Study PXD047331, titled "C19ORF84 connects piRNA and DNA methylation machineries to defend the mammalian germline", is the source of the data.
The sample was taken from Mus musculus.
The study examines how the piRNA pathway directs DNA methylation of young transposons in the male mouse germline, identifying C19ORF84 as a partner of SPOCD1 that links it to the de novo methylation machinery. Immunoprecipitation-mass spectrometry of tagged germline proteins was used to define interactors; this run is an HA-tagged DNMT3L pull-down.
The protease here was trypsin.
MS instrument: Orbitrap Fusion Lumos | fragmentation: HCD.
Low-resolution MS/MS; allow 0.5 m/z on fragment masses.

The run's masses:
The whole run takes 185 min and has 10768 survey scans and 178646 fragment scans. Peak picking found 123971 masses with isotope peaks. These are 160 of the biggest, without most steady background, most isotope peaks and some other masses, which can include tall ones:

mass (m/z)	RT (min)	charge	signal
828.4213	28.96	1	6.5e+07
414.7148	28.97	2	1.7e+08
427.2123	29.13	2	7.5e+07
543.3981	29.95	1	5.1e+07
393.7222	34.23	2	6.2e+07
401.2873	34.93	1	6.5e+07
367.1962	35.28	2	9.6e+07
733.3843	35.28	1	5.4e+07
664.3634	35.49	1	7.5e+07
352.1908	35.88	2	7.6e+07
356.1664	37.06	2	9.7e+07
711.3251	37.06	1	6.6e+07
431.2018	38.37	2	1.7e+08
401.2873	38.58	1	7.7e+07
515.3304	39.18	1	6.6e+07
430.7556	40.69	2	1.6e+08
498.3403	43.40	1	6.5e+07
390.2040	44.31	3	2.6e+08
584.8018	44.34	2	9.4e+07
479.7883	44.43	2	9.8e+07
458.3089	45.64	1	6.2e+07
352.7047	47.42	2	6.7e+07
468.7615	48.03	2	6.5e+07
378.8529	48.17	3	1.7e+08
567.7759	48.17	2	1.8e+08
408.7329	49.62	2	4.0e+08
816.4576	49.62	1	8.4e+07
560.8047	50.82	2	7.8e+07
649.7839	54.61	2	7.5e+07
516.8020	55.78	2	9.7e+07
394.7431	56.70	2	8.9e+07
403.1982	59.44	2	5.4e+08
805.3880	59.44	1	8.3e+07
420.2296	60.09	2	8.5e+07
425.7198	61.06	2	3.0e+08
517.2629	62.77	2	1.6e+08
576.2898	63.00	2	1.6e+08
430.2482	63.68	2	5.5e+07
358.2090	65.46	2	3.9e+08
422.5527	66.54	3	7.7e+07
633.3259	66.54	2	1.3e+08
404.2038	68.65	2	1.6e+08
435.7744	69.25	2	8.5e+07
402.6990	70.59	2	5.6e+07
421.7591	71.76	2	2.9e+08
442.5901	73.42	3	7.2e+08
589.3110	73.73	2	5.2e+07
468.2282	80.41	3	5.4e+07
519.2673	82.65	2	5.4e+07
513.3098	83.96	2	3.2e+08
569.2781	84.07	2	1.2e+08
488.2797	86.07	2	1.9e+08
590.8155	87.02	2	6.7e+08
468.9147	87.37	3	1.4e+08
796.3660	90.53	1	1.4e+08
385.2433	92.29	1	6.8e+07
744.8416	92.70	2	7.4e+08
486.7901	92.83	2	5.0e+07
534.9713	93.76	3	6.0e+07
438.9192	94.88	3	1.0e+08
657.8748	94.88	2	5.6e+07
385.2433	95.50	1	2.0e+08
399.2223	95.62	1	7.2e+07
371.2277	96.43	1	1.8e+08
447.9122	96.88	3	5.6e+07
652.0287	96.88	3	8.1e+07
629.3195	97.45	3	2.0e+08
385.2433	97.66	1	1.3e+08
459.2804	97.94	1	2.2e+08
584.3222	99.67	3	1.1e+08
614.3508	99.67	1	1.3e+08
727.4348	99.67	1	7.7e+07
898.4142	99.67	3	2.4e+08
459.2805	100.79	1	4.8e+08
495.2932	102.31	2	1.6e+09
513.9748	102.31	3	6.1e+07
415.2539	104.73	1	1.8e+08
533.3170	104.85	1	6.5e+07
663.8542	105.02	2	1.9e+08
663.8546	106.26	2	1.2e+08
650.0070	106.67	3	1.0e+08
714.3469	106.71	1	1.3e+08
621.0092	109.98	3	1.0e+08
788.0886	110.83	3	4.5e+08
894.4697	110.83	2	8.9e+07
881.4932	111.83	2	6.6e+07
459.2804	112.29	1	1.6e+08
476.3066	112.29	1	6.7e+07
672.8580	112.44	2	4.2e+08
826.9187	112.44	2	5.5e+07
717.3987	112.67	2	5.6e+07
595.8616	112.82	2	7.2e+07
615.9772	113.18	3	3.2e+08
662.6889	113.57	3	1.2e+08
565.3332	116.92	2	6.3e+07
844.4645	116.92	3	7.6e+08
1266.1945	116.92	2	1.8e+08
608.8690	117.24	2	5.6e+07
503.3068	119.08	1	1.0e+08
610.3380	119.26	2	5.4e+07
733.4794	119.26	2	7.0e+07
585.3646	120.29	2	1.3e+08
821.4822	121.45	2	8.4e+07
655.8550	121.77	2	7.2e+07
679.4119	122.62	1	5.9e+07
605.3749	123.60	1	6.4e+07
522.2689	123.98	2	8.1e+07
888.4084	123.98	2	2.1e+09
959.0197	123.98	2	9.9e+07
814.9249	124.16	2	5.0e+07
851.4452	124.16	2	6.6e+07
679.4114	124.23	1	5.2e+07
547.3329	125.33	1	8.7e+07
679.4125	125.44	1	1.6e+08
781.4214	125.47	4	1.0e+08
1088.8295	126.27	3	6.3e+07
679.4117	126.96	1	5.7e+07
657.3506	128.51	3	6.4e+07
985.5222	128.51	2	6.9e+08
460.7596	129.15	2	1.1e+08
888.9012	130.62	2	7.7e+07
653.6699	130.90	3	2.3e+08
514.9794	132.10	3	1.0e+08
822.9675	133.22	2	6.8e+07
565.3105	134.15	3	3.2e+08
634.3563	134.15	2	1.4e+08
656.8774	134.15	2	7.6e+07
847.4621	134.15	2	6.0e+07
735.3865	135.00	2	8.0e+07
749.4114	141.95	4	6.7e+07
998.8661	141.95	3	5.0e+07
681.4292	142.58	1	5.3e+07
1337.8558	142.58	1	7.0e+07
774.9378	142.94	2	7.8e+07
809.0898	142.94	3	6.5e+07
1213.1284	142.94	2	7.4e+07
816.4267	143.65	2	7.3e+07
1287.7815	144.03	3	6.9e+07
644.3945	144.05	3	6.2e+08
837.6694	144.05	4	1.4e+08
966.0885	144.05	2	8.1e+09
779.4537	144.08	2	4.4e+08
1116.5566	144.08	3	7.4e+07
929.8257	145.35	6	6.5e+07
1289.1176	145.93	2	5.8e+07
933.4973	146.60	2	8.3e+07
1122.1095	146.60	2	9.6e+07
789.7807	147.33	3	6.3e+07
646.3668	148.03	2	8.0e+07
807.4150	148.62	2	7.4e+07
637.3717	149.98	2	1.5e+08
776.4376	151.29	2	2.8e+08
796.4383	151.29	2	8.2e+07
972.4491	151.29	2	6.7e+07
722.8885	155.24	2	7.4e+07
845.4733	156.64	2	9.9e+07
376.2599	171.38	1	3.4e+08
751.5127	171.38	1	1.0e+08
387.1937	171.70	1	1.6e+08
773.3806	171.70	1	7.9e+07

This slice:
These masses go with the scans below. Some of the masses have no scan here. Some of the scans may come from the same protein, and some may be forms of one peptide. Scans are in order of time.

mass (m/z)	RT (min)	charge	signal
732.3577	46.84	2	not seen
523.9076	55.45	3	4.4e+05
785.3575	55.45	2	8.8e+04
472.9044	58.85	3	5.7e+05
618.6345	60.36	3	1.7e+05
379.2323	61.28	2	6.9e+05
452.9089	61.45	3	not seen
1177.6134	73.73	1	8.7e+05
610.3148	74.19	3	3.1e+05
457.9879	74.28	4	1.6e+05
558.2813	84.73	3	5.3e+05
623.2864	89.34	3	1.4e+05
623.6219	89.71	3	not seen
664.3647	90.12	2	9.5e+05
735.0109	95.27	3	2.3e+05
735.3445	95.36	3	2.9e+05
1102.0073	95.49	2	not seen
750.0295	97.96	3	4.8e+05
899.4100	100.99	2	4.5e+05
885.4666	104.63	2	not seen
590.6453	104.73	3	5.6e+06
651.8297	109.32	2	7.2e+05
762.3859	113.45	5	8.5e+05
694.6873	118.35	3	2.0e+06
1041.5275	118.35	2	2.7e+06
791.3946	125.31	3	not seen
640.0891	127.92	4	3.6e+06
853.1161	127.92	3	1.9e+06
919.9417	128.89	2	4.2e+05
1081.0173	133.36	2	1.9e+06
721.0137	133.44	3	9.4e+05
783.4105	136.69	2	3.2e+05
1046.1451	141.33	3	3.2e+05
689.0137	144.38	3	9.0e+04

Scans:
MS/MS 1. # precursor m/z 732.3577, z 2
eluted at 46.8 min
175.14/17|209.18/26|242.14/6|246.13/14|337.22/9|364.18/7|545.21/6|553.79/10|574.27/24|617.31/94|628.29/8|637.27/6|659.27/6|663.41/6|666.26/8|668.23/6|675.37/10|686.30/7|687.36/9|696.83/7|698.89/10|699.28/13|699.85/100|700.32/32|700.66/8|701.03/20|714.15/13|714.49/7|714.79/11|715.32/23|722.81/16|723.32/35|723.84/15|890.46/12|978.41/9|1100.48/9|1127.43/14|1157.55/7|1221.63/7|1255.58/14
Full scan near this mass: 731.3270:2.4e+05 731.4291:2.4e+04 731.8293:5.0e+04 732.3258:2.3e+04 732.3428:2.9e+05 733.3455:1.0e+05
Best match: AHQSESHLPIGC(+57.02)K
Est. probability: 0.99
Source protein: Breast cancer anti-estrogen resistance protein 3 homolog (Bcar3, Q9QZK2)
Peak identities: b2 (209.18); b3 (337.22); y3 (364.18); y5 (574.27); y11 2+ (628.29); b12 2+ (659.27); y6 (687.36); y12 2+ (696.83); precursor-H2O 2+ (723.32); b8 (890.46); b10 (1100.48); y10 (1127.43); b11 (1157.55); y11 (1255.58)

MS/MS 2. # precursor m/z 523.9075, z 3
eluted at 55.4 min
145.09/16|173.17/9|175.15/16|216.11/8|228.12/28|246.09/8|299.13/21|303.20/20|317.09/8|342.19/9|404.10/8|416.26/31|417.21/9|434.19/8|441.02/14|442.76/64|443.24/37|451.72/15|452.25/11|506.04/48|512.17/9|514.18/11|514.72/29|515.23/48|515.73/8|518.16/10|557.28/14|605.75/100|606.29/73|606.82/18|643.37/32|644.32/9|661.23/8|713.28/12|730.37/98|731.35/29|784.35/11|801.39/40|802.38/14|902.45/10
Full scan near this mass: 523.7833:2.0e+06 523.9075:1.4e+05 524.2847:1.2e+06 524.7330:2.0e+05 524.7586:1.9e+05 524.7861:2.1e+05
Best match: SGSQPAC(+57.02)LDHVQDR
Est. probability: 0.90
Source protein: Breast cancer anti-estrogen resistance protein 3 homolog (Bcar3, Q9QZK2)
Peak identities: b2 (145.09); y1 (175.15); b4-H2O (342.19); y9 2+ (557.28); y10 2+ (605.75); y12 2+ (713.28); b8 (801.39); b8 iso1 (802.38)

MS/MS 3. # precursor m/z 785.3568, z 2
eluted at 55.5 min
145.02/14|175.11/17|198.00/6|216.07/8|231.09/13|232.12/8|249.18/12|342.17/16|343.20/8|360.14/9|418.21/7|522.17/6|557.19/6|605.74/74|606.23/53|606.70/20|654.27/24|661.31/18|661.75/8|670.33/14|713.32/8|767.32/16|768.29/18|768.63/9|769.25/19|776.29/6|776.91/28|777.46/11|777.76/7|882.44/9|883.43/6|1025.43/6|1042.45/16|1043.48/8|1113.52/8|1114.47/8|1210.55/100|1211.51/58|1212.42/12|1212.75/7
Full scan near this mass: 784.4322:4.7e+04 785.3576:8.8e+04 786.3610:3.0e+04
Same neutral mass as scan 2, in a different charge state and at about the same time. Shared peaks include that scan's b2, y1, y9 2+, y10 2+ and y12 2+.
Best match: SGSQPAC(+57.02)LDHVQDR
Est. probability: 0.99
Source protein: Breast cancer anti-estrogen resistance protein 3 homolog (Bcar3, Q9QZK2)
Peak identities: b2 (145.02); y1 (175.11); b3 (232.12); b4-H2O (342.17); b4 (360.14); y3 (418.21); y9 2+ (557.19); y10 2+ (605.74); y5 (654.27); y12 2+ (713.32); y6 (769.25); precursor-H2O 2+ (776.29); y7 (882.44); y8 (1042.45); y8 iso1 (1043.48); y9 (1113.52); y10 (1210.55); y10 iso1 (1211.51)

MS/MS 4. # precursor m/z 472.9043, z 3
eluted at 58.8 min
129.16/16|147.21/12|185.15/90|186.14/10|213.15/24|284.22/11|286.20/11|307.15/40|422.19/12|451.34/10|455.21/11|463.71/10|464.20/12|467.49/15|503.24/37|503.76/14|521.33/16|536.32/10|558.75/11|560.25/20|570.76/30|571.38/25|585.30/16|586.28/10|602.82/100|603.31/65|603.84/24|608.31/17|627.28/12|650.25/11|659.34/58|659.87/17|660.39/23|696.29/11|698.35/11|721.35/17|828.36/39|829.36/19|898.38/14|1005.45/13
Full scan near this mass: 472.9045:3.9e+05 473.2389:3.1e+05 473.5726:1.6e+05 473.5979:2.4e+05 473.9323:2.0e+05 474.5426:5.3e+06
Best match: VIAQHM(+15.99)LSVDC(+57.02)K
Est. probability: 0.99
Source protein: Breast cancer anti-estrogen resistance protein 3 homolog (Bcar3, Q9QZK2)
Peak identities: y1-H2O (129.16); y1 (147.21); a2 (185.15); b2 (213.15); b3 (284.22); y2 (307.15); y3 (422.19); y8 2+ (503.24); y4 or a5 (521.33); y10 2+ (602.82); y5 (608.31); b11-NH3 2+ or b11-H2O 2+ (627.28); y11 2+ (659.34); b6 (696.29); y6 (721.35); y8 (1005.45)

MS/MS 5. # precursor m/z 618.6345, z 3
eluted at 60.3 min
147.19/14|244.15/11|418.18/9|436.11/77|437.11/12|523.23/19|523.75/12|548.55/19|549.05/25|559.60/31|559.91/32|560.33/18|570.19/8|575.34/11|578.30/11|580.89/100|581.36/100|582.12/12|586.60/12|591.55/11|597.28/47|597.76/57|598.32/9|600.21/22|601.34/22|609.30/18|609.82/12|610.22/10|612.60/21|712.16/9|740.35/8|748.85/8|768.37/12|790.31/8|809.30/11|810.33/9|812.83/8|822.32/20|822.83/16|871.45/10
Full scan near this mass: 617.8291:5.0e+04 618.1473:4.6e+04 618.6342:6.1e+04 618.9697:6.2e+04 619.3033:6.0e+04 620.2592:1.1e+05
Best match: LPM(+15.99)QAHDSHEM(+15.99)LLTAK
Est. probability: 0.98
Source protein: Breast cancer anti-estrogen resistance protein 3 homolog (Bcar3, Q9QZK2)
Peak identities: y1 (147.19); y9 2+ (523.23); b15 3+ (570.19); y10 2+ (580.89); b12 2+ (712.16); y13 2+ (748.85); b13 2+ (768.37); b7 (809.30); y14 2+ (822.32)

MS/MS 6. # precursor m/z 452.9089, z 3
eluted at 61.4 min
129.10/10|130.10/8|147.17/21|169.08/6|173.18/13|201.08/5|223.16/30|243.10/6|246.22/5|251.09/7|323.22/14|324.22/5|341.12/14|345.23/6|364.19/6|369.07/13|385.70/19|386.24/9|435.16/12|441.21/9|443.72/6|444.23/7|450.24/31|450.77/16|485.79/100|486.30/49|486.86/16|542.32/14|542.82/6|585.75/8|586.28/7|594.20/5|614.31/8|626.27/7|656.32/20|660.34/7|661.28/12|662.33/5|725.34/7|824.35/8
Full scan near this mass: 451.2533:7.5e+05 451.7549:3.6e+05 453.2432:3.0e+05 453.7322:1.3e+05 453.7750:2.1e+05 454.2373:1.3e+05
Best match: EGSLAEGRPDVVK
Est. probability: 0.99
Source protein: Breast cancer anti-estrogen resistance protein 3 homolog (Bcar3, Q9QZK2)
Peak identities: y1-H2O (129.10); y1 (147.17); b2-H2O (169.08); y3 2+ (173.18); y2 (246.22); y3 (345.23); b4-H2O (369.07); y7 2+ (385.70); y8 2+ (450.24); y9 2+ (485.79); y10 2+ (542.32); y11 2+ (585.75); y12 2+ (614.31); b7-H2O (626.27)

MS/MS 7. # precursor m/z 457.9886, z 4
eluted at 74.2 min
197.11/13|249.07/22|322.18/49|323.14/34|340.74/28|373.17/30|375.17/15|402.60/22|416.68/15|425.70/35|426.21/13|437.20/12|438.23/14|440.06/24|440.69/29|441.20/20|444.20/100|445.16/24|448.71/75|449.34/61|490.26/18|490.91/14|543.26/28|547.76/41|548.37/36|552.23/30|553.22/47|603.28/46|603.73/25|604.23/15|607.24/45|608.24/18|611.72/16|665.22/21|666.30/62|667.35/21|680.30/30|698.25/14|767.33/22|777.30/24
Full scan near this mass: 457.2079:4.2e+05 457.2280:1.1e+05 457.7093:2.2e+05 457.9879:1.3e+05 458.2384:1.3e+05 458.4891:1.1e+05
Best match: RTDAYQDVSIHGTLPR
Est. probability: 0.99
Source protein: Breast cancer anti-estrogen resistance protein 3 homolog (Bcar3, Q9QZK2)
Peak identities: y6 2+ (340.74); b3 (373.17); b7 2+ (425.70); b4-H2O (426.21); y8 2+ (440.69); b4 (444.20); b4 iso1 (445.16); b12 3+ (448.71); y9 2+ (490.26); y5 (543.26); y10 2+ (547.76); b5 (607.24); b5 iso1 (608.24); y11 2+ (611.72); y6 (680.30)

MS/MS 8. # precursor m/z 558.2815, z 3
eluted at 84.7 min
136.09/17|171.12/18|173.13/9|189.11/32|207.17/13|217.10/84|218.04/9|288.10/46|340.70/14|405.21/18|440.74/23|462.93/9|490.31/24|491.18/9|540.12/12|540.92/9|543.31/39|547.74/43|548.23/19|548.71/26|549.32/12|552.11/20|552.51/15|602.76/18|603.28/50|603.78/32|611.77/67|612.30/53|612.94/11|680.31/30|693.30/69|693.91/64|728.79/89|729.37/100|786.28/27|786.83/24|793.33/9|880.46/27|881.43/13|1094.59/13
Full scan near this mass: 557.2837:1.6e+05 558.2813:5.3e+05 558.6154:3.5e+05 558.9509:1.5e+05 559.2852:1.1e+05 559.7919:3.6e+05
Relative to scan 7, the neutral mass is about 156.10 Da lighter. Shared peaks include that scan's y5, y6, y6 2+, y9 2+, y10 2+ and y11 2+. Moved by the same mass: scan 7's b3 to 217.10 (b2 here), b4 to 288.10 (b3 here).
Best match: TDAYQDVSIHGTLPR
Est. probability: 0.99
Source protein: Breast cancer anti-estrogen resistance protein 3 homolog (Bcar3, Q9QZK2)
Peak identities: immonium Y (136.09); a2 (189.11); b2 (217.10); b3 (288.10); y6 2+ (340.70); y8 2+ or b8 2+ (440.74); y12 3+ (462.93); y9 2+ (490.31); y5 (543.31); y10 2+ (547.74); precursor-H2O 3+ (552.51); y11 2+ (611.77); y6 (680.31); y12 2+ (693.30); y13 2+ (729.37); y14 2+ (786.28); b7 (793.33); y8 (880.46); y8 iso1 (881.43); y10 (1094.59)

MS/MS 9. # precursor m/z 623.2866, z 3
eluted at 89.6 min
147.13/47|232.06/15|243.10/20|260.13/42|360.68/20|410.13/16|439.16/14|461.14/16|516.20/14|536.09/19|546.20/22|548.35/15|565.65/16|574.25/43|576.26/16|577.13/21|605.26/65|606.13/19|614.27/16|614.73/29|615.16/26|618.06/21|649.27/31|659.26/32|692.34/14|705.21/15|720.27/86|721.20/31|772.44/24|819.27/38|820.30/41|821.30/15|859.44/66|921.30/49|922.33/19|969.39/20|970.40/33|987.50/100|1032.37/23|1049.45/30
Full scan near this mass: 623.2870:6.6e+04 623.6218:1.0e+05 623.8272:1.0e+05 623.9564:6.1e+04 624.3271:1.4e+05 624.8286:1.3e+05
Best match: HWDPLAVQTDEGQEDK
Est. probability: 0.99
Source protein: Breast cancer anti-estrogen resistance protein 3 homolog (Bcar3, Q9QZK2)
Peak identities: y1 (147.13); y4 2+ (260.13); b6 2+ (360.68); b7 2+ (410.13); b3 (439.16); y8 2+ (461.14); b4 (536.09); y5 (576.26); b5 (649.27); a6 (692.34); y6 (705.21); b6 (720.27); b6 iso1 (721.20); b7 (819.27); y7 (820.30); y7 iso1 (821.30); y8 (921.30); y8 iso1 (922.33); y9-NH3 (1032.37); y9 (1049.45)

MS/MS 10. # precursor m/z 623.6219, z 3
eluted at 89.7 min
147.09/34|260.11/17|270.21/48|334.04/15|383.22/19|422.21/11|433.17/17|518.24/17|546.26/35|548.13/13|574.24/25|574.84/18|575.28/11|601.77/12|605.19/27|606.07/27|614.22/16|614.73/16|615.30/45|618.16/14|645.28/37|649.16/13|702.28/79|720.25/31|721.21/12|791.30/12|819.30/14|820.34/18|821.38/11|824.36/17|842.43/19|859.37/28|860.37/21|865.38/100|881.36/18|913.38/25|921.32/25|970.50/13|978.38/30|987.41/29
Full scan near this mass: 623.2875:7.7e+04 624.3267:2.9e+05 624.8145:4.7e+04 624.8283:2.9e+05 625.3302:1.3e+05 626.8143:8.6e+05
Best match: HWDPLAVQTDEGQEDK isolated at M+1
Est. probability: 0.90
Source protein: Breast cancer anti-estrogen resistance protein 3 homolog (Bcar3, Q9QZK2)
Peak identities: y1 (147.09); b4-H2O (518.24); y10 2+ (574.84); b5 (649.16); b6-H2O (702.28); b6 (720.25); b6 iso1 (721.21); b7 (819.30); y7 (820.34); y7 iso1 (821.38); y8 (921.32)

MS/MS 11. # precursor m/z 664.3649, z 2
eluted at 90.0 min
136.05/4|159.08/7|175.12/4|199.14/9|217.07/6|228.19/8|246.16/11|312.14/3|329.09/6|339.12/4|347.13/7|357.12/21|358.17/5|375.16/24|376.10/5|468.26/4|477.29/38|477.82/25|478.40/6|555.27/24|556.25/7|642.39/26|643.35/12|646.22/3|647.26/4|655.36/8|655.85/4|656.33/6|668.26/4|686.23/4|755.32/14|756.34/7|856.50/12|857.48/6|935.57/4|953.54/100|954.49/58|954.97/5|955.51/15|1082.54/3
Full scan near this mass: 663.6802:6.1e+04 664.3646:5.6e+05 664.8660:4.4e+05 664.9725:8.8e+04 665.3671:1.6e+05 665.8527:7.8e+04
Best match: TGSEPTLSPALVR
Est. probability: 0.99
Source protein: Breast cancer anti-estrogen resistance protein 3 homolog (Bcar3, Q9QZK2)
Peak identities: b2 (159.08); y1 (175.12); b3-H2O (228.19); b3 (246.16); a4 (347.13); b4-H2O (357.12); b4-H2O iso1 (358.17); b4 (375.16); b4 iso1 (376.10); y9-H2O 2+ (468.26); y9 2+ (477.29); y5 or b6-H2O (555.27); y6 (642.39); y6 iso1 (643.35); precursor-H2O 2+ (655.36); b7-H2O (668.26); b7 (686.23); b8-H2O or y7 (755.32); y8 (856.50); y8 iso1 (857.48); y9-H2O (935.57); y9 (953.54); y9 iso1 (954.49); y10 (1082.54)

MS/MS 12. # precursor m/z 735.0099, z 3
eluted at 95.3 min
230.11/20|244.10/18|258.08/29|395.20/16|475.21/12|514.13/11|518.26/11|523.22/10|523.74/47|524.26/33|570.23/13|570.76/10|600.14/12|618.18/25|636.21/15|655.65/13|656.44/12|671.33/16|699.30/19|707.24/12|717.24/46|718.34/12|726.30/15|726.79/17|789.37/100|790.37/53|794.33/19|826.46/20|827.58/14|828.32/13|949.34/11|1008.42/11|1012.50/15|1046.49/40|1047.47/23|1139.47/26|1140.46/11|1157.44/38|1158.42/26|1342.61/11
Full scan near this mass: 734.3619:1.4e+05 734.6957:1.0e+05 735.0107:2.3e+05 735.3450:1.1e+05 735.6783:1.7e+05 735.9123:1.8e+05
Best match: LPPQSPSM(+15.99)DTSPC(+57.02)PSSPVFR
Est. probability: 0.90
Source protein: Breast cancer anti-estrogen resistance protein 3 homolog (Bcar3, Q9QZK2)
Peak identities: y7 2+ (395.20); y8 2+ (475.21); y4 (518.26); b5 (523.22); y9 2+ (523.74); b11-H2O 2+ (570.23); y11 2+ (618.18); b7 (707.24); y7 (789.37); y7 iso1 (790.37); a8 (826.46); y8 (949.34); y9 (1046.49); y9 iso1 (1047.47); b11-H2O (1139.47); b11-H2O iso1 (1140.46); b11 (1157.44); b11 iso1 (1158.42)

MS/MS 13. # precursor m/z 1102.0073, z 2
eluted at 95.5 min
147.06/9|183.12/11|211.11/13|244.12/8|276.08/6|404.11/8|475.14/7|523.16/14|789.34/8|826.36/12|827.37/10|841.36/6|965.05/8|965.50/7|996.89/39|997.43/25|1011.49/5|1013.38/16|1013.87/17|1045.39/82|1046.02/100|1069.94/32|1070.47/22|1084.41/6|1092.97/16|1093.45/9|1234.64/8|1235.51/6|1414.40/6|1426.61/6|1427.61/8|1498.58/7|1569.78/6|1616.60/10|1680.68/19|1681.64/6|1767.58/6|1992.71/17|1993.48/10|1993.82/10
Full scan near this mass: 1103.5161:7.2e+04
Best match: LPPQSPSM(+15.99)DTSPC(+57.02)PSSPVFR
Est. probability: 0.90
Source protein: Breast cancer anti-estrogen resistance protein 3 homolog (Bcar3, Q9QZK2)
Peak identities: a2 (183.12); b2 (211.11); y3-NH3 (404.11); b5 (523.16); y7 (789.34); a8 (826.36); y15 2+ (841.36); y18 2+ (996.89); y19 2+ (1045.39); b10 (1070.47); precursor-H2O 2+ (1092.97); y11 (1234.64); y11 iso1 (1235.51); b13 (1414.40); y15 (1680.68); y15 iso1 (1681.64); y16 (1767.58); y18 (1992.71)

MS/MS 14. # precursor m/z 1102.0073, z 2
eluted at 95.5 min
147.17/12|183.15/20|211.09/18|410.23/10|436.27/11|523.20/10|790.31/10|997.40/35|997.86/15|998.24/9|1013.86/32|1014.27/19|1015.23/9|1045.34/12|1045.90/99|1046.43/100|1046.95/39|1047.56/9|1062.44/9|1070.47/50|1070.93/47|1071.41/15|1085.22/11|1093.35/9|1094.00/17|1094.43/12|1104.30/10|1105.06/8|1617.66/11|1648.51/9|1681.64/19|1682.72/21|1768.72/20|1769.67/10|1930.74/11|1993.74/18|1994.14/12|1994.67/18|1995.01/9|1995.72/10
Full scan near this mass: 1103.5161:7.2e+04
The same precursor as scan 13 and at about the same time. Shared peaks include that scan's b2, b5 and b10.
Best match: LPPQSPSM(+15.99)DTSPC(+57.02)PSSPVFR
Est. probability: 0.90
Source protein: Breast cancer anti-estrogen resistance protein 3 homolog (Bcar3, Q9QZK2)
Peak identities: a2 (183.15); b2 (211.09); b4 (436.27); b5 (523.20); y18 2+ (997.40); y19 2+ (1045.90); y9 (1046.43); b10 (1070.47); precursor-H2O 2+ (1093.35)

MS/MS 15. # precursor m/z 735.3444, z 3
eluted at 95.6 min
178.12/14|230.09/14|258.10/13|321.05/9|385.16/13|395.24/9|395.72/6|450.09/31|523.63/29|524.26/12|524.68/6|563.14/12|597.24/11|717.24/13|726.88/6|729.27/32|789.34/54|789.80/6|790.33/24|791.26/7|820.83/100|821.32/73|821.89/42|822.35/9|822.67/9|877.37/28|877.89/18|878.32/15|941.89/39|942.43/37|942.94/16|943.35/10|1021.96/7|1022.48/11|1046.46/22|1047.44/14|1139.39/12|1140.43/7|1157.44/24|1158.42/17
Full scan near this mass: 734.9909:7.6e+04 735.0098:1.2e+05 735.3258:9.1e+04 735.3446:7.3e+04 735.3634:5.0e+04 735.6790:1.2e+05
Best match: LPPQSPSM(+15.99)DTSPC(+57.02)PSSPVFR isolated at M+1
Est. probability: 0.25
Source protein: Breast cancer anti-estrogen resistance protein 3 homolog (Bcar3, Q9QZK2), if the peptide is right
Peak identities: y7 2+ (395.24); precursor-H2O 3+ (729.27); y7 (789.34); b18 2+ (941.89); y9 (1046.46); y9 iso1 (1047.44); b11-H2O (1139.39); b11 (1157.44); b11 iso1 (1158.42)

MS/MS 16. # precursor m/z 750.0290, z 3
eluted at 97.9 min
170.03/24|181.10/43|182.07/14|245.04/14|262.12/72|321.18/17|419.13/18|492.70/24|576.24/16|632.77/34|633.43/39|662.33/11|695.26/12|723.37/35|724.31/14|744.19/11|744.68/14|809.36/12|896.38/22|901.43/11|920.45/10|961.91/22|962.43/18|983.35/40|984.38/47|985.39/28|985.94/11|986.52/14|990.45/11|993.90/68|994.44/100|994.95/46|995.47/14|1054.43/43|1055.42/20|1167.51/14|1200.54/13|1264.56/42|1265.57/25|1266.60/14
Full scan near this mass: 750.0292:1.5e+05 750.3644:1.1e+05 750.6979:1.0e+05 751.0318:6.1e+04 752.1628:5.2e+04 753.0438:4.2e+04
Best match: NM(+15.99)PVNHQFPLASSM(+15.99)DLLSSK
Est. probability: 0.99
Source protein: Breast cancer anti-estrogen resistance protein 3 homolog (Bcar3, Q9QZK2)
Peak identities: b2-NH3 (245.04); b2 (262.12); y3 (321.18); b7 2+ (419.13); b8 2+ or y9 2+ (492.70); y12 2+ (632.77); b11 2+ (633.43); y6 (662.33); precursor-H2O 3+ (744.19); y7 (809.36); y8 (896.38); y9 (983.35); b8 (984.38); b8 iso1 (985.39); y18 2+ (994.44); y10 (1054.43); y10 iso1 (1055.42); y11 (1167.51); y12 (1264.56)

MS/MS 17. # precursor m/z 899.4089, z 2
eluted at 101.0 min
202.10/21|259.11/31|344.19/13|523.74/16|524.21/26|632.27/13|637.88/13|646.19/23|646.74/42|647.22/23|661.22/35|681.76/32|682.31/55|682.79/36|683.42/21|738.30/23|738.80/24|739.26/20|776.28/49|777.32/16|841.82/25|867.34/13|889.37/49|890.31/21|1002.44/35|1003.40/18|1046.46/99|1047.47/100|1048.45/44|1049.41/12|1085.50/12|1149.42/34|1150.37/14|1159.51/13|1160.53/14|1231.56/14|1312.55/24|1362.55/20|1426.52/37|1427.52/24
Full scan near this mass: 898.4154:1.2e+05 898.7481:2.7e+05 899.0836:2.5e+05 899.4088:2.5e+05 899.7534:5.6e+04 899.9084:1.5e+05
Best match: NSGINYM(+15.99)ILDGDDQAR
Est. probability: 0.99
Source protein: Breast cancer anti-estrogen resistance protein 3 homolog (Bcar3, Q9QZK2)
Peak identities: b2 (202.10); b3 (259.11); a4 (344.19); b6-NH3 (632.27); y6 (661.22); y7 (776.28); y7 iso1 (777.32); y8 (889.37); y9 (1002.44); y9 iso1 (1003.40); y10 (1149.42); y10 iso1 (1150.37); y11 (1312.55); y12 (1426.52); y12 iso1 (1427.52)

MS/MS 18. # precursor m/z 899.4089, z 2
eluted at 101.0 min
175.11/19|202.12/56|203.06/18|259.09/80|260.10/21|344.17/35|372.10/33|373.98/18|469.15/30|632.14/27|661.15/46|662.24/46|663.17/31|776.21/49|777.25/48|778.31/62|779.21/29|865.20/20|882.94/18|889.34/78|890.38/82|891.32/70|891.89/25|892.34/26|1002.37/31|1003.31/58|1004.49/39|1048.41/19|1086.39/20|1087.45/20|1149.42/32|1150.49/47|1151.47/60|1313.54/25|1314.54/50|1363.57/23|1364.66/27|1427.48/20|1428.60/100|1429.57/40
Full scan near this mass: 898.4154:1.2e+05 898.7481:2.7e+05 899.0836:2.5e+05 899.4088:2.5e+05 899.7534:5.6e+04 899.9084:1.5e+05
Same precursor as scan 17 and at about the same time. The peaks in common include that scan's b2, b3, y6, y7, y8, y9 and y10.
Best match: NSGINYM(+15.99)ILDGDDQAR
Est. probability: 0.99
Source protein: Breast cancer anti-estrogen resistance protein 3 homolog (Bcar3, Q9QZK2)
Peak identities: y1 (175.11); b2 (202.12); b3 (259.09); b4 (372.10); y3 (373.98); b5-NH3 (469.15); b6-NH3 (632.14); y6 (661.15); y7 (776.21); b7-H2O (778.31); y8 (889.34); precursor-H2O 2+ (890.38); y9 (1002.37); y10 (1149.42)

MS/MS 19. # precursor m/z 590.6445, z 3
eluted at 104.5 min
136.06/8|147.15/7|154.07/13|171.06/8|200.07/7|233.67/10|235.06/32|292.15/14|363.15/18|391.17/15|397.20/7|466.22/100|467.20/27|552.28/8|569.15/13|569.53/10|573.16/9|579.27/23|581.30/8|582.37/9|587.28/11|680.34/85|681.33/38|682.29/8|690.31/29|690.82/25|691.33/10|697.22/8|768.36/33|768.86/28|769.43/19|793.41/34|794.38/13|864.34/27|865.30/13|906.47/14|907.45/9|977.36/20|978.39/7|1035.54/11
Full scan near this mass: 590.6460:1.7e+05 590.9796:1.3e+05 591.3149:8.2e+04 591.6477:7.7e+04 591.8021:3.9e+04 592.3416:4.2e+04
Best match: SM(+15.99)GVSSGLELITLPHGR
Est. probability: 0.99
Source protein: Breast cancer anti-estrogen resistance protein 3 homolog (Bcar3, Q9QZK2)
Peak identities: y4 2+ (233.67); b2 (235.06); b3 (292.15); a4 (363.15); b4 (391.17); y7 2+ (397.20); y4 (466.22); y4 iso1 (467.20); y5 (579.27); b12-H2O 2+ (587.28); y6 (680.34); y6 iso1 (681.33); y13 2+ (690.31); y15 2+ (768.36); y7 (793.41); y7 iso1 (794.38); b9 (864.34); b9 iso1 (865.30); y8 (906.47); y8 iso1 (907.45); b10 (977.36); b10 iso1 (978.39); y9 (1035.54)

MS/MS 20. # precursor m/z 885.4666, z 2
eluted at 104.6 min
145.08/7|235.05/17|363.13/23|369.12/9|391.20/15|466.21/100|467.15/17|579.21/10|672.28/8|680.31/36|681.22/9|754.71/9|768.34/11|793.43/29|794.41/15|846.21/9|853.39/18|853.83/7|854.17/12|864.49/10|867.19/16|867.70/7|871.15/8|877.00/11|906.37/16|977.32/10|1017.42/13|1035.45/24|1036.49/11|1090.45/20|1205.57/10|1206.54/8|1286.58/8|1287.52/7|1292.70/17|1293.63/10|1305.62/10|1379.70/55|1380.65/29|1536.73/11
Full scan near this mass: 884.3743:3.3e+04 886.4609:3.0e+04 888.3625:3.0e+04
The same neutral mass as scan 19, in a different charge state and at about the same time. Recurring here: that scan's b10, y4, y5, y6, y7, y8, y9 and y15 2+.
Best match: SM(+15.99)GVSSGLELITLPHGR
Est. probability: 0.99
Source protein: Breast cancer anti-estrogen resistance protein 3 homolog (Bcar3, Q9QZK2)
Peak identities: b2 (235.05); a4 (363.13); y3 (369.12); b4 (391.20); y4 (466.21); y4 iso1 (467.15); y5 (579.21); y6 (680.31); y6 iso1 (681.22); y15 2+ (768.34); y7 (793.43); y7 iso1 (794.41); b9-H2O (846.21); b9 (864.49); y8 (906.37); b10 (977.32); y9-H2O (1017.42); y9 (1035.45); y9 iso1 (1036.49); b11 (1090.45); y11 (1205.57); y11 iso1 (1206.54); b13-H2O (1286.58); b13-H2O iso1 (1287.52); y12 (1292.70); y12 iso1 (1293.63); y13 (1379.70); y13 iso1 (1380.65)

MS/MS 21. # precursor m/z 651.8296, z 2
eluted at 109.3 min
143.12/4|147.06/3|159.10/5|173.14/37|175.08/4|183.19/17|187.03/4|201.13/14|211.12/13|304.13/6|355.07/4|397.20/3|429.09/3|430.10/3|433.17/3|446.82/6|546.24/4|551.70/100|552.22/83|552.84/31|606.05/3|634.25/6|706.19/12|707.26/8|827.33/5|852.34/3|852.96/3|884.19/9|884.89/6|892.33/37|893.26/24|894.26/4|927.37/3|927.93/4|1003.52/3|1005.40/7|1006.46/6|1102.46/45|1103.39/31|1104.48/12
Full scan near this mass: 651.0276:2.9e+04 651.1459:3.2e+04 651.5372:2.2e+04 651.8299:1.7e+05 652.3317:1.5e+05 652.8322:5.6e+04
Best match: TVPLWC(+57.02)LEER
Est. probability: 0.99
Source protein: Breast cancer anti-estrogen resistance protein 3 homolog (Bcar3, Q9QZK2)
Peak identities: immonium W (159.10); a2 (173.14); y1 (175.08); b2-H2O (183.19); b2 (201.13); y2 (304.13); y3 (433.17); y6 2+ (446.82); y4 (546.24); y8 2+ (551.70); y5 (706.19); b7-H2O (852.34); y6 (892.33); y6 iso1 (893.26); y7 (1005.40); y8 (1102.46); y8 iso1 (1103.39)

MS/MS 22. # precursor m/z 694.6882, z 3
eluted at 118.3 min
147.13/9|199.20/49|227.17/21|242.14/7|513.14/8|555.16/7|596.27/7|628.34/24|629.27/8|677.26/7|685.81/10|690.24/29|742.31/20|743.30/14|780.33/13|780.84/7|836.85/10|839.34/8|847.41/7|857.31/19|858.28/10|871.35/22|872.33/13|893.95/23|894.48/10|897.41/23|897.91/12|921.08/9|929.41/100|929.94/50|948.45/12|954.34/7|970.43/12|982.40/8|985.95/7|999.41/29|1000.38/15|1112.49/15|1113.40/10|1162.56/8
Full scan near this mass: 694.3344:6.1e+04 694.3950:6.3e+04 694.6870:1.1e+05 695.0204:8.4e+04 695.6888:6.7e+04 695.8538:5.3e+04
Best match: QSSPLTQDIIQENPLQDR
Est. probability: 0.90
Source protein: Breast cancer anti-estrogen resistance protein 3 homolog (Bcar3, Q9QZK2)
Peak identities: b6-H2O (596.27); y5 (628.34); y5 iso1 (629.27); y6 or b7 (742.31); b8-H2O (839.34); b8 (857.31); b8 iso1 (858.28); y7 (871.35); y7 iso1 (872.33); b16 2+ (897.41); b17 2+ (954.34); b9 (970.43); y8-NH3 (982.40); y8 (999.41); y8 iso1 (1000.38); y9 (1112.49); y9 iso1 (1113.40)

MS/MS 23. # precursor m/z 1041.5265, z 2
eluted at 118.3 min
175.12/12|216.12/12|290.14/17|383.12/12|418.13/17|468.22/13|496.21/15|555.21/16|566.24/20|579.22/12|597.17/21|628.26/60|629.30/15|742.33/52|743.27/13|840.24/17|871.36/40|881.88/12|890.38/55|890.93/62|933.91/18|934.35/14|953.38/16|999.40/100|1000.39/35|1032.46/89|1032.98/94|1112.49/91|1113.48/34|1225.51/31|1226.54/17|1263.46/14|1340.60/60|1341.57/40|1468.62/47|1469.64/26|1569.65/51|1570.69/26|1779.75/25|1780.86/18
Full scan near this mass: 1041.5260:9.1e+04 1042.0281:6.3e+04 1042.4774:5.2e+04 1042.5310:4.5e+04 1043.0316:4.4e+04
The same neutral mass as scan 22, at another charge and at about the same time. Recurring here: scan 22's y5, y7, y8 and y9.
Best match: QSSPLTQDIIQENPLQDR
Est. probability: 0.99
Source protein: Breast cancer anti-estrogen resistance protein 3 homolog (Bcar3, Q9QZK2)
Peak identities: y1 (175.12); b2 (216.12); y2 (290.14); b4-NH3 (383.12); y3 (418.13); b5-NH3 (496.21); b6-NH3 (597.17); y5 (628.26); y5 iso1 (629.30); y6 or b7 (742.33); b8-NH3 (840.24); y7 (871.36); y15-H2O 2+ or y15-NH3 2+ (881.88); y15 2+ (890.93); y16 2+ (933.91); b9-NH3 (953.38); y8 (999.40); y8 iso1 (1000.39); precursor-H2O 2+ (1032.46); y9 (1112.49); y9 iso1 (1113.48); y10 (1225.51); y10 iso1 (1226.54); y11 (1340.60); y11 iso1 (1341.57); y12 (1468.62); y12 iso1 (1469.64); y13 (1569.65); y13 iso1 (1570.69); y15 (1779.75); y15 iso1 (1780.86)

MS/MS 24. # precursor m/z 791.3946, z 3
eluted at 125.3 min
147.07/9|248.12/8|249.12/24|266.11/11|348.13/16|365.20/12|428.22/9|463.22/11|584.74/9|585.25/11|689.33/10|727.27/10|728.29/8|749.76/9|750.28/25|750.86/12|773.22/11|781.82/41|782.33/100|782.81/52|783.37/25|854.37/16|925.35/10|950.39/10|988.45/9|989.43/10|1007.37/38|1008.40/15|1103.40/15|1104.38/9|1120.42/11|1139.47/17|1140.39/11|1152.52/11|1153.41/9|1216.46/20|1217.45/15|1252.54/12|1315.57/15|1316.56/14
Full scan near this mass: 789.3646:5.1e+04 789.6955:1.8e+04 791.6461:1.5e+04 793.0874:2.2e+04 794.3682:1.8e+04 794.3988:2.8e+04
Best match: HNTM(+15.99)AIGIAVDILGC(+57.02)TGTLENR
Est. probability: 0.90
Source protein: Breast cancer anti-estrogen resistance protein 3 homolog (Bcar3, Q9QZK2)
Peak identities: y4 2+ (266.11); b9 2+ (463.22); y6 (689.33); y14-H2O 2+ (750.86); y7-NH3 (773.22); b15-H2O 2+ (782.81); b8 (854.37); b9 (925.35); y8 (950.39); y9-H2O (989.43); y9 (1007.37); y9 iso1 (1008.40); y10-NH3 (1103.40); y10-NH3 iso1 (1104.38); y10 (1120.42); b11 (1139.47); b11 iso1 (1140.39); b12 (1252.54)

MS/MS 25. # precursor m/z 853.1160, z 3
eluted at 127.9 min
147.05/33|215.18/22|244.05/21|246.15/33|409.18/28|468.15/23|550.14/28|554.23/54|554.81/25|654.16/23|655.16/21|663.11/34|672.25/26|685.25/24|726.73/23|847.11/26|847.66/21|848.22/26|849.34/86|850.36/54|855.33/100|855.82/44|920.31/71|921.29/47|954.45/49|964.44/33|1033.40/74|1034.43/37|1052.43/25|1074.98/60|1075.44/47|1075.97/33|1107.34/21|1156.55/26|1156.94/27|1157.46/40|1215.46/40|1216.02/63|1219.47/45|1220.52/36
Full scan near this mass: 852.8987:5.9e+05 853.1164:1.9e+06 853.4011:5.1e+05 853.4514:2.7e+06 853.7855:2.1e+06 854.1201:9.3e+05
Best match: KGENFIFRDPYLLDPTLEYVK
Est. probability: 0.90
Source protein: Breast cancer anti-estrogen resistance protein 3 homolog (Bcar3, Q9QZK2)
Peak identities: y1 (147.05); b4 2+ (215.18); y2 (246.15); y3 (409.18); b9 2+ (554.23); b6-NH3 (672.25); precursor-H2O 3+ (847.11); y7 (849.34); y7 iso1 (850.36); b14 2+ (855.33); b16 2+ (954.45); y8 (964.44); b18 2+ (1074.98); b19 2+ (1156.94); y20 2+ (1215.46)

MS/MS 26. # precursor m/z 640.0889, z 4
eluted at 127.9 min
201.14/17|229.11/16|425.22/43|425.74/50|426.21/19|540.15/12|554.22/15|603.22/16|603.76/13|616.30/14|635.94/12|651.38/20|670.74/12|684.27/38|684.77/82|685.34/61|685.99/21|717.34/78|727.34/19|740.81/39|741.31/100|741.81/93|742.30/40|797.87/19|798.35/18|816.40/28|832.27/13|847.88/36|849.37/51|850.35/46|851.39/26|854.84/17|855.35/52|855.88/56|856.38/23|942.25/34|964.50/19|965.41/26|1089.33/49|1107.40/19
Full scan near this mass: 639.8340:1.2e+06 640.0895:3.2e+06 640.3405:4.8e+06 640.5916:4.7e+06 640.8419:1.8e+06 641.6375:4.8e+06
Same neutral mass as scan 25, at another charge and at about the same time. The peaks in common include scan 25's b9 2+, b14 2+, y7 and y8.
Best match: KGENFIFRDPYLLDPTLEYVK
Est. probability: 0.90
Source protein: Breast cancer anti-estrogen resistance protein 3 homolog (Bcar3, Q9QZK2)
Peak identities: y2-NH3 (229.11); y7 2+ (425.22); b9 2+ (554.22); b10 2+ (603.22); y5 (651.38); b11 2+ (684.77); b12 2+ (741.31); b13 2+ (797.87); y7-NH3 (832.27); y7 (849.37); b14 2+ (855.35); y8 (964.50); b9 (1107.40)

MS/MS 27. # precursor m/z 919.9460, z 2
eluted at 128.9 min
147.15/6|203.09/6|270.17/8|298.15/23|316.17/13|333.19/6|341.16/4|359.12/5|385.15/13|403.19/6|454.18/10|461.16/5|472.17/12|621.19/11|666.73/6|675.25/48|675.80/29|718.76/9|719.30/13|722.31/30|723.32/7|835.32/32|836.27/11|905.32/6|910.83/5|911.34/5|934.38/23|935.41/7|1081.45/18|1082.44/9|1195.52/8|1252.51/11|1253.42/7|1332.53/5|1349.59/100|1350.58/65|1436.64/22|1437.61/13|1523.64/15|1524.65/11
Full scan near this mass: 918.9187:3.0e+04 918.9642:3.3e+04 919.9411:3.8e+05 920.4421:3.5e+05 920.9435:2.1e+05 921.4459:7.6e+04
Best match: DSLSSPGNFVLTC(+57.02)QWK
Est. probability: 0.90
Source protein: Breast cancer anti-estrogen resistance protein 3 homolog (Bcar3, Q9QZK2)
Peak identities: y1 (147.15); b2 (203.09); b3-H2O (298.15); b3 or y2-NH3 (316.17); y2 (333.19); b4-H2O (385.15); b4 (403.19); y3 (461.16); b5-H2O (472.17); y4 (621.19); y11 2+ (675.25); y12 2+ (719.30); y5 (722.31); y5 iso1 (723.32); y6 (835.32); y6 iso1 (836.27); b9 (905.32); precursor-H2O 2+ (910.83); y7 (934.38); y7 iso1 (935.41); y8 (1081.45); y8 iso1 (1082.44); y9 (1195.52); y10 (1252.51); y10 iso1 (1253.42); y11-NH3 (1332.53); y11 (1349.59); y11 iso1 (1350.58); y12 (1436.64); y12 iso1 (1437.61); y13 (1523.64); y13 iso1 (1524.65)

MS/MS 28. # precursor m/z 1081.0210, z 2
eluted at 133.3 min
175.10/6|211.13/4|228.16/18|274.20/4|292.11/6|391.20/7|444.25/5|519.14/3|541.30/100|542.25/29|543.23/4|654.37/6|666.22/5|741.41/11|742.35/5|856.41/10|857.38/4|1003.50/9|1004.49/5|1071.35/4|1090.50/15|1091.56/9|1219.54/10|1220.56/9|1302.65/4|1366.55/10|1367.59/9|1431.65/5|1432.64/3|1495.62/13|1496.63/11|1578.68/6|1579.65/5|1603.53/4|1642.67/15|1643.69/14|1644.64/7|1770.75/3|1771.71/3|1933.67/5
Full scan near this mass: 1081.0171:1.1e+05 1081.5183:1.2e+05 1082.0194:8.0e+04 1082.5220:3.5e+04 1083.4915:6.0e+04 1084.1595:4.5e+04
Best match: VQYQFEM(+15.99)ESFDSIPGLVR
Est. probability: 0.99
Source protein: Breast cancer anti-estrogen resistance protein 3 homolog (Bcar3, Q9QZK2)
Peak identities: y1 (175.10); b2-NH3 (211.13); b2 (228.16); y2 (274.20); b3 (391.20); y4 (444.25); b4 (519.14); y5 (541.30); y5 iso1 (542.25); y6 (654.37); b5 (666.22); y7 (741.41); y7 iso1 (742.35); y8 (856.41); y8 iso1 (857.38); y9 (1003.50); y9 iso1 (1004.49); b8 (1071.35); y10 (1090.50); y10 iso1 (1091.56); y11 (1219.54); y11 iso1 (1220.56); y12 (1366.55); y12 iso1 (1367.59); y13 (1495.62); y13 iso1 (1496.63); b13-NH3 (1603.53); y14 (1642.67); y14 iso1 (1643.69); y15 (1770.75); y15 iso1 (1771.71)

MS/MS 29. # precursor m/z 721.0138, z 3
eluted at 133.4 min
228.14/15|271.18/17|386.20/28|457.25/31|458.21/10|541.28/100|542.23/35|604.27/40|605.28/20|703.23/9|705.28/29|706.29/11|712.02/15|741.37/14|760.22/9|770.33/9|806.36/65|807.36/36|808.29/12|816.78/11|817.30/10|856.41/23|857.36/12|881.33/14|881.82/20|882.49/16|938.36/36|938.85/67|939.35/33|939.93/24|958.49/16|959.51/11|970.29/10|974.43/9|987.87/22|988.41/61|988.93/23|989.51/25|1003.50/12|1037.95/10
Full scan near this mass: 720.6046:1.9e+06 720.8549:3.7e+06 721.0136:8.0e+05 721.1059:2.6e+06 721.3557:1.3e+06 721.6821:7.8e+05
Same neutral mass as scan 28, in a different charge state and at about the same time. Shared peaks include that scan's b2, y5, y7, y8 and y9.
Best match: VQYQFEM(+15.99)ESFDSIPGLVR
Est. probability: 0.90
Source protein: Breast cancer anti-estrogen resistance protein 3 homolog (Bcar3, Q9QZK2)
Peak identities: b2 (228.14); y5 2+ (271.18); y5 (541.28); y5 iso1 (542.23); y7 (741.37); y8 (856.41); y8 iso1 (857.36); y16-H2O 2+ (958.49); y9 (1003.50)

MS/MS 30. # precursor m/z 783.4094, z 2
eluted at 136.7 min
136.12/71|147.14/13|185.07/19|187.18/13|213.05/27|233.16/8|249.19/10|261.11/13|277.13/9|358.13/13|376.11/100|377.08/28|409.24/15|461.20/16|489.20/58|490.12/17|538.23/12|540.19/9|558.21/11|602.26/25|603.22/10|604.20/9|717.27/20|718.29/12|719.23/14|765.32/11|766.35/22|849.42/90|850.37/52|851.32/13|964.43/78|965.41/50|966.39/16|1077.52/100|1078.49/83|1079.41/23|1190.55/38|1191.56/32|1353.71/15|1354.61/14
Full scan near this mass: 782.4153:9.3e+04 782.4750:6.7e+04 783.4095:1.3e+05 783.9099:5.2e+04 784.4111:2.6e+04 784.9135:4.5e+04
Relative to scan 25, the neutral mass is about 991.52 Da lighter. The peaks in common include scan 25's y1, y3, y7 and y8.
Best match: DPYLLDPTLEYVK
Est. probability: 0.99
Source protein: Breast cancer anti-estrogen resistance protein 3 homolog (Bcar3, Q9QZK2)
Peak identities: immonium Y (136.12); y1 (147.14); a2 (185.07); b2 (213.05); b3-H2O (358.13); b3 (376.11); b3 iso1 (377.08); y3 (409.24); a4 (461.20); b4 (489.20); b4 iso1 (490.12); y4 (538.23); b5 (602.26); b5 iso1 (603.22); b6 (717.27); b6 iso1 (718.29); y7 (849.42); y7 iso1 (850.37); y8 (964.43); y8 iso1 (965.41); y9 (1077.52); y9 iso1 (1078.49); y10 (1190.55); y10 iso1 (1191.56); y11 (1353.71); y11 iso1 (1354.61)

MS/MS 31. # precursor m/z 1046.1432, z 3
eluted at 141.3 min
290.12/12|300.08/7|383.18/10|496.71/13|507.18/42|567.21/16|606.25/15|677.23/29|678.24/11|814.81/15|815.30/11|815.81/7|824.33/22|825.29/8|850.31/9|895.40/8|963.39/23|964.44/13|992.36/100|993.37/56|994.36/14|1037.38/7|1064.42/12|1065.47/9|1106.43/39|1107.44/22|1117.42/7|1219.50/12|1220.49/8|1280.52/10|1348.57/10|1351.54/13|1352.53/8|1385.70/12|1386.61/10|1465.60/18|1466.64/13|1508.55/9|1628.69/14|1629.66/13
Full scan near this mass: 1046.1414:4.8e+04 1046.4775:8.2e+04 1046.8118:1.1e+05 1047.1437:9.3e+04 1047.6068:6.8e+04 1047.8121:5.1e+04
Best match: TPPSPSPWLTSEANYC(+57.02)ELNPAFAVGC(+57.02)DR
Est. probability: 0.99
Source protein: Breast cancer anti-estrogen resistance protein 3 homolog (Bcar3, Q9QZK2)
Peak identities: y2 (290.12); b4 (383.18); y9 2+ (496.71); y4 (507.18); b6 (567.21); y5 (606.25); y6 (677.23); y6 iso1 (678.24); b15 2+ (814.81); y7 (824.33); y7 iso1 (825.29); b8 (850.31); y8 (895.40); b9 (963.39); b9 iso1 (964.44); y9 (992.36); y18 2+ (1037.38); b10 (1064.42); b10 iso1 (1065.47); y10 (1106.43); y10 iso1 (1107.44); y11 (1219.50); y11 iso1 (1220.49); b12 (1280.52); y12 (1348.57); b13 (1351.54); b13 iso1 (1352.53); b14 (1465.60); b14 iso1 (1466.64); y13 (1508.55); b15 (1628.69); b15 iso1 (1629.66)

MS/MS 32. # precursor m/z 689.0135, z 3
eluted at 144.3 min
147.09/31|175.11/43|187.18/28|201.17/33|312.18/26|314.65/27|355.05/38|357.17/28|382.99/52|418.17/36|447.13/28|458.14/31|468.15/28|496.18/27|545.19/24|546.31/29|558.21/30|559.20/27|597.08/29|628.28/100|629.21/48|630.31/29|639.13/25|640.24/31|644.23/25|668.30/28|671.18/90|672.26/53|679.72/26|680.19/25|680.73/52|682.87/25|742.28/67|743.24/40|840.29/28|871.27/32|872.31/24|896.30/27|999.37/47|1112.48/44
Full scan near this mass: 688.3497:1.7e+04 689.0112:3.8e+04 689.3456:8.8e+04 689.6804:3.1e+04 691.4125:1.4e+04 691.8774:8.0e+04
Relative to scan 23, the neutral mass is about 17.02 Da lighter. Shared peaks include that scan's y1, y3, y5, y7, y8 and y9.
Best match: (-17.03)-QSSPLTQDIIQENPLQDR
Est. probability: 0.99
Source protein: Breast cancer anti-estrogen resistance protein 3 homolog (Bcar3, Q9QZK2)
Peak identities: y1 (175.11); y5 2+ (314.65); b4 (382.99); y3 (418.17); a5 or b9-H2O 2+ (468.15); b5 (496.18); b6 (597.08); y5 (628.28); y5 iso1 (629.21); y11 2+ (671.18); precursor-H2O 3+ (682.87); y6 (742.28); y6 iso1 (743.24); b8 (840.29); y7 (871.27); y8 (999.37); y9 (1112.48)

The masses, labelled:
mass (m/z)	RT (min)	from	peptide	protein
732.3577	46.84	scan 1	AHQSESHLPIGC(+57.02)K	Bcar3
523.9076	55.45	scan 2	SGSQPAC(+57.02)LDHVQDR	Bcar3
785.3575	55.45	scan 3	SGSQPAC(+57.02)LDHVQDR	Bcar3
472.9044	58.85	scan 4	VIAQHM(+15.99)LSVDC(+57.02)K	Bcar3
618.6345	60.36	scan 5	LPM(+15.99)QAHDSHEM(+15.99)LLTAK	Bcar3
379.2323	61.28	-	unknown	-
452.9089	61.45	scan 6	EGSLAEGRPDVVK	Bcar3
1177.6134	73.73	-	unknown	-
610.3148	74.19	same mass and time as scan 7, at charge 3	RTDAYQDVSIHGTLPR	Bcar3
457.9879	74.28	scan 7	RTDAYQDVSIHGTLPR	Bcar3
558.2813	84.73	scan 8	TDAYQDVSIHGTLPR	Bcar3
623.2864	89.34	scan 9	HWDPLAVQTDEGQEDK	Bcar3
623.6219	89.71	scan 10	HWDPLAVQTDEGQEDK isolated at M+1	Bcar3
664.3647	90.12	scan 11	TGSEPTLSPALVR	Bcar3
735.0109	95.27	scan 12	LPPQSPSM(+15.99)DTSPC(+57.02)PSSPVFR	Bcar3
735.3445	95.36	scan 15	LPPQSPSM(+15.99)DTSPC(+57.02)PSSPVFR isolated at M+1 (only a guess)	Bcar3, if the peptide is right
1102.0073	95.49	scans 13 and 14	LPPQSPSM(+15.99)DTSPC(+57.02)PSSPVFR	Bcar3
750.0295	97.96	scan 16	NM(+15.99)PVNHQFPLASSM(+15.99)DLLSSK	Bcar3
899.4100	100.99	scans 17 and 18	NSGINYM(+15.99)ILDGDDQAR	Bcar3
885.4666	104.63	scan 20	SM(+15.99)GVSSGLELITLPHGR	Bcar3
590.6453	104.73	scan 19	SM(+15.99)GVSSGLELITLPHGR	Bcar3
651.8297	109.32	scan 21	TVPLWC(+57.02)LEER	Bcar3
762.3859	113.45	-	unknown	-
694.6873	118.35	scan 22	QSSPLTQDIIQENPLQDR	Bcar3
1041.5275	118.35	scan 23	QSSPLTQDIIQENPLQDR	Bcar3
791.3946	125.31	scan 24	HNTM(+15.99)AIGIAVDILGC(+57.02)TGTLENR	Bcar3
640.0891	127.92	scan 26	KGENFIFRDPYLLDPTLEYVK	Bcar3
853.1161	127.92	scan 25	KGENFIFRDPYLLDPTLEYVK	Bcar3
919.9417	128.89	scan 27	DSLSSPGNFVLTC(+57.02)QWK	Bcar3
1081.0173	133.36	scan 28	VQYQFEM(+15.99)ESFDSIPGLVR	Bcar3
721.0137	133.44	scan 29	VQYQFEM(+15.99)ESFDSIPGLVR	Bcar3
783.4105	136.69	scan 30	DPYLLDPTLEYVK	Bcar3
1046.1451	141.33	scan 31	TPPSPSPWLTSEANYC(+57.02)ELNPAFAVGC(+57.02)DR	Bcar3
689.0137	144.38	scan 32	(-17.03)-QSSPLTQDIIQENPLQDR	Bcar3

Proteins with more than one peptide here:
- Scans 1, 2, 3, 4, 5, 6, 7, 8, 9, 10, 11, 12, 13, 14, 16, 17, 18, 19, 20, 21, 22, 23, 24, 25, 26, 27, 28, 29, 30, 31 and 32: 21 peptides of Breast cancer anti-estrogen resistance protein 3 homolog (Bcar3, Q9QZK2). These scans cover residues 12-31, 38-53, 75-113, 172-187, 209-226, 250-259, 269-281, 310-323, 330-375, 410-437, 441-456, 465-496, 546-557, 571-587 and 597-618 of its 820 residues. Scan 15 may belong here too.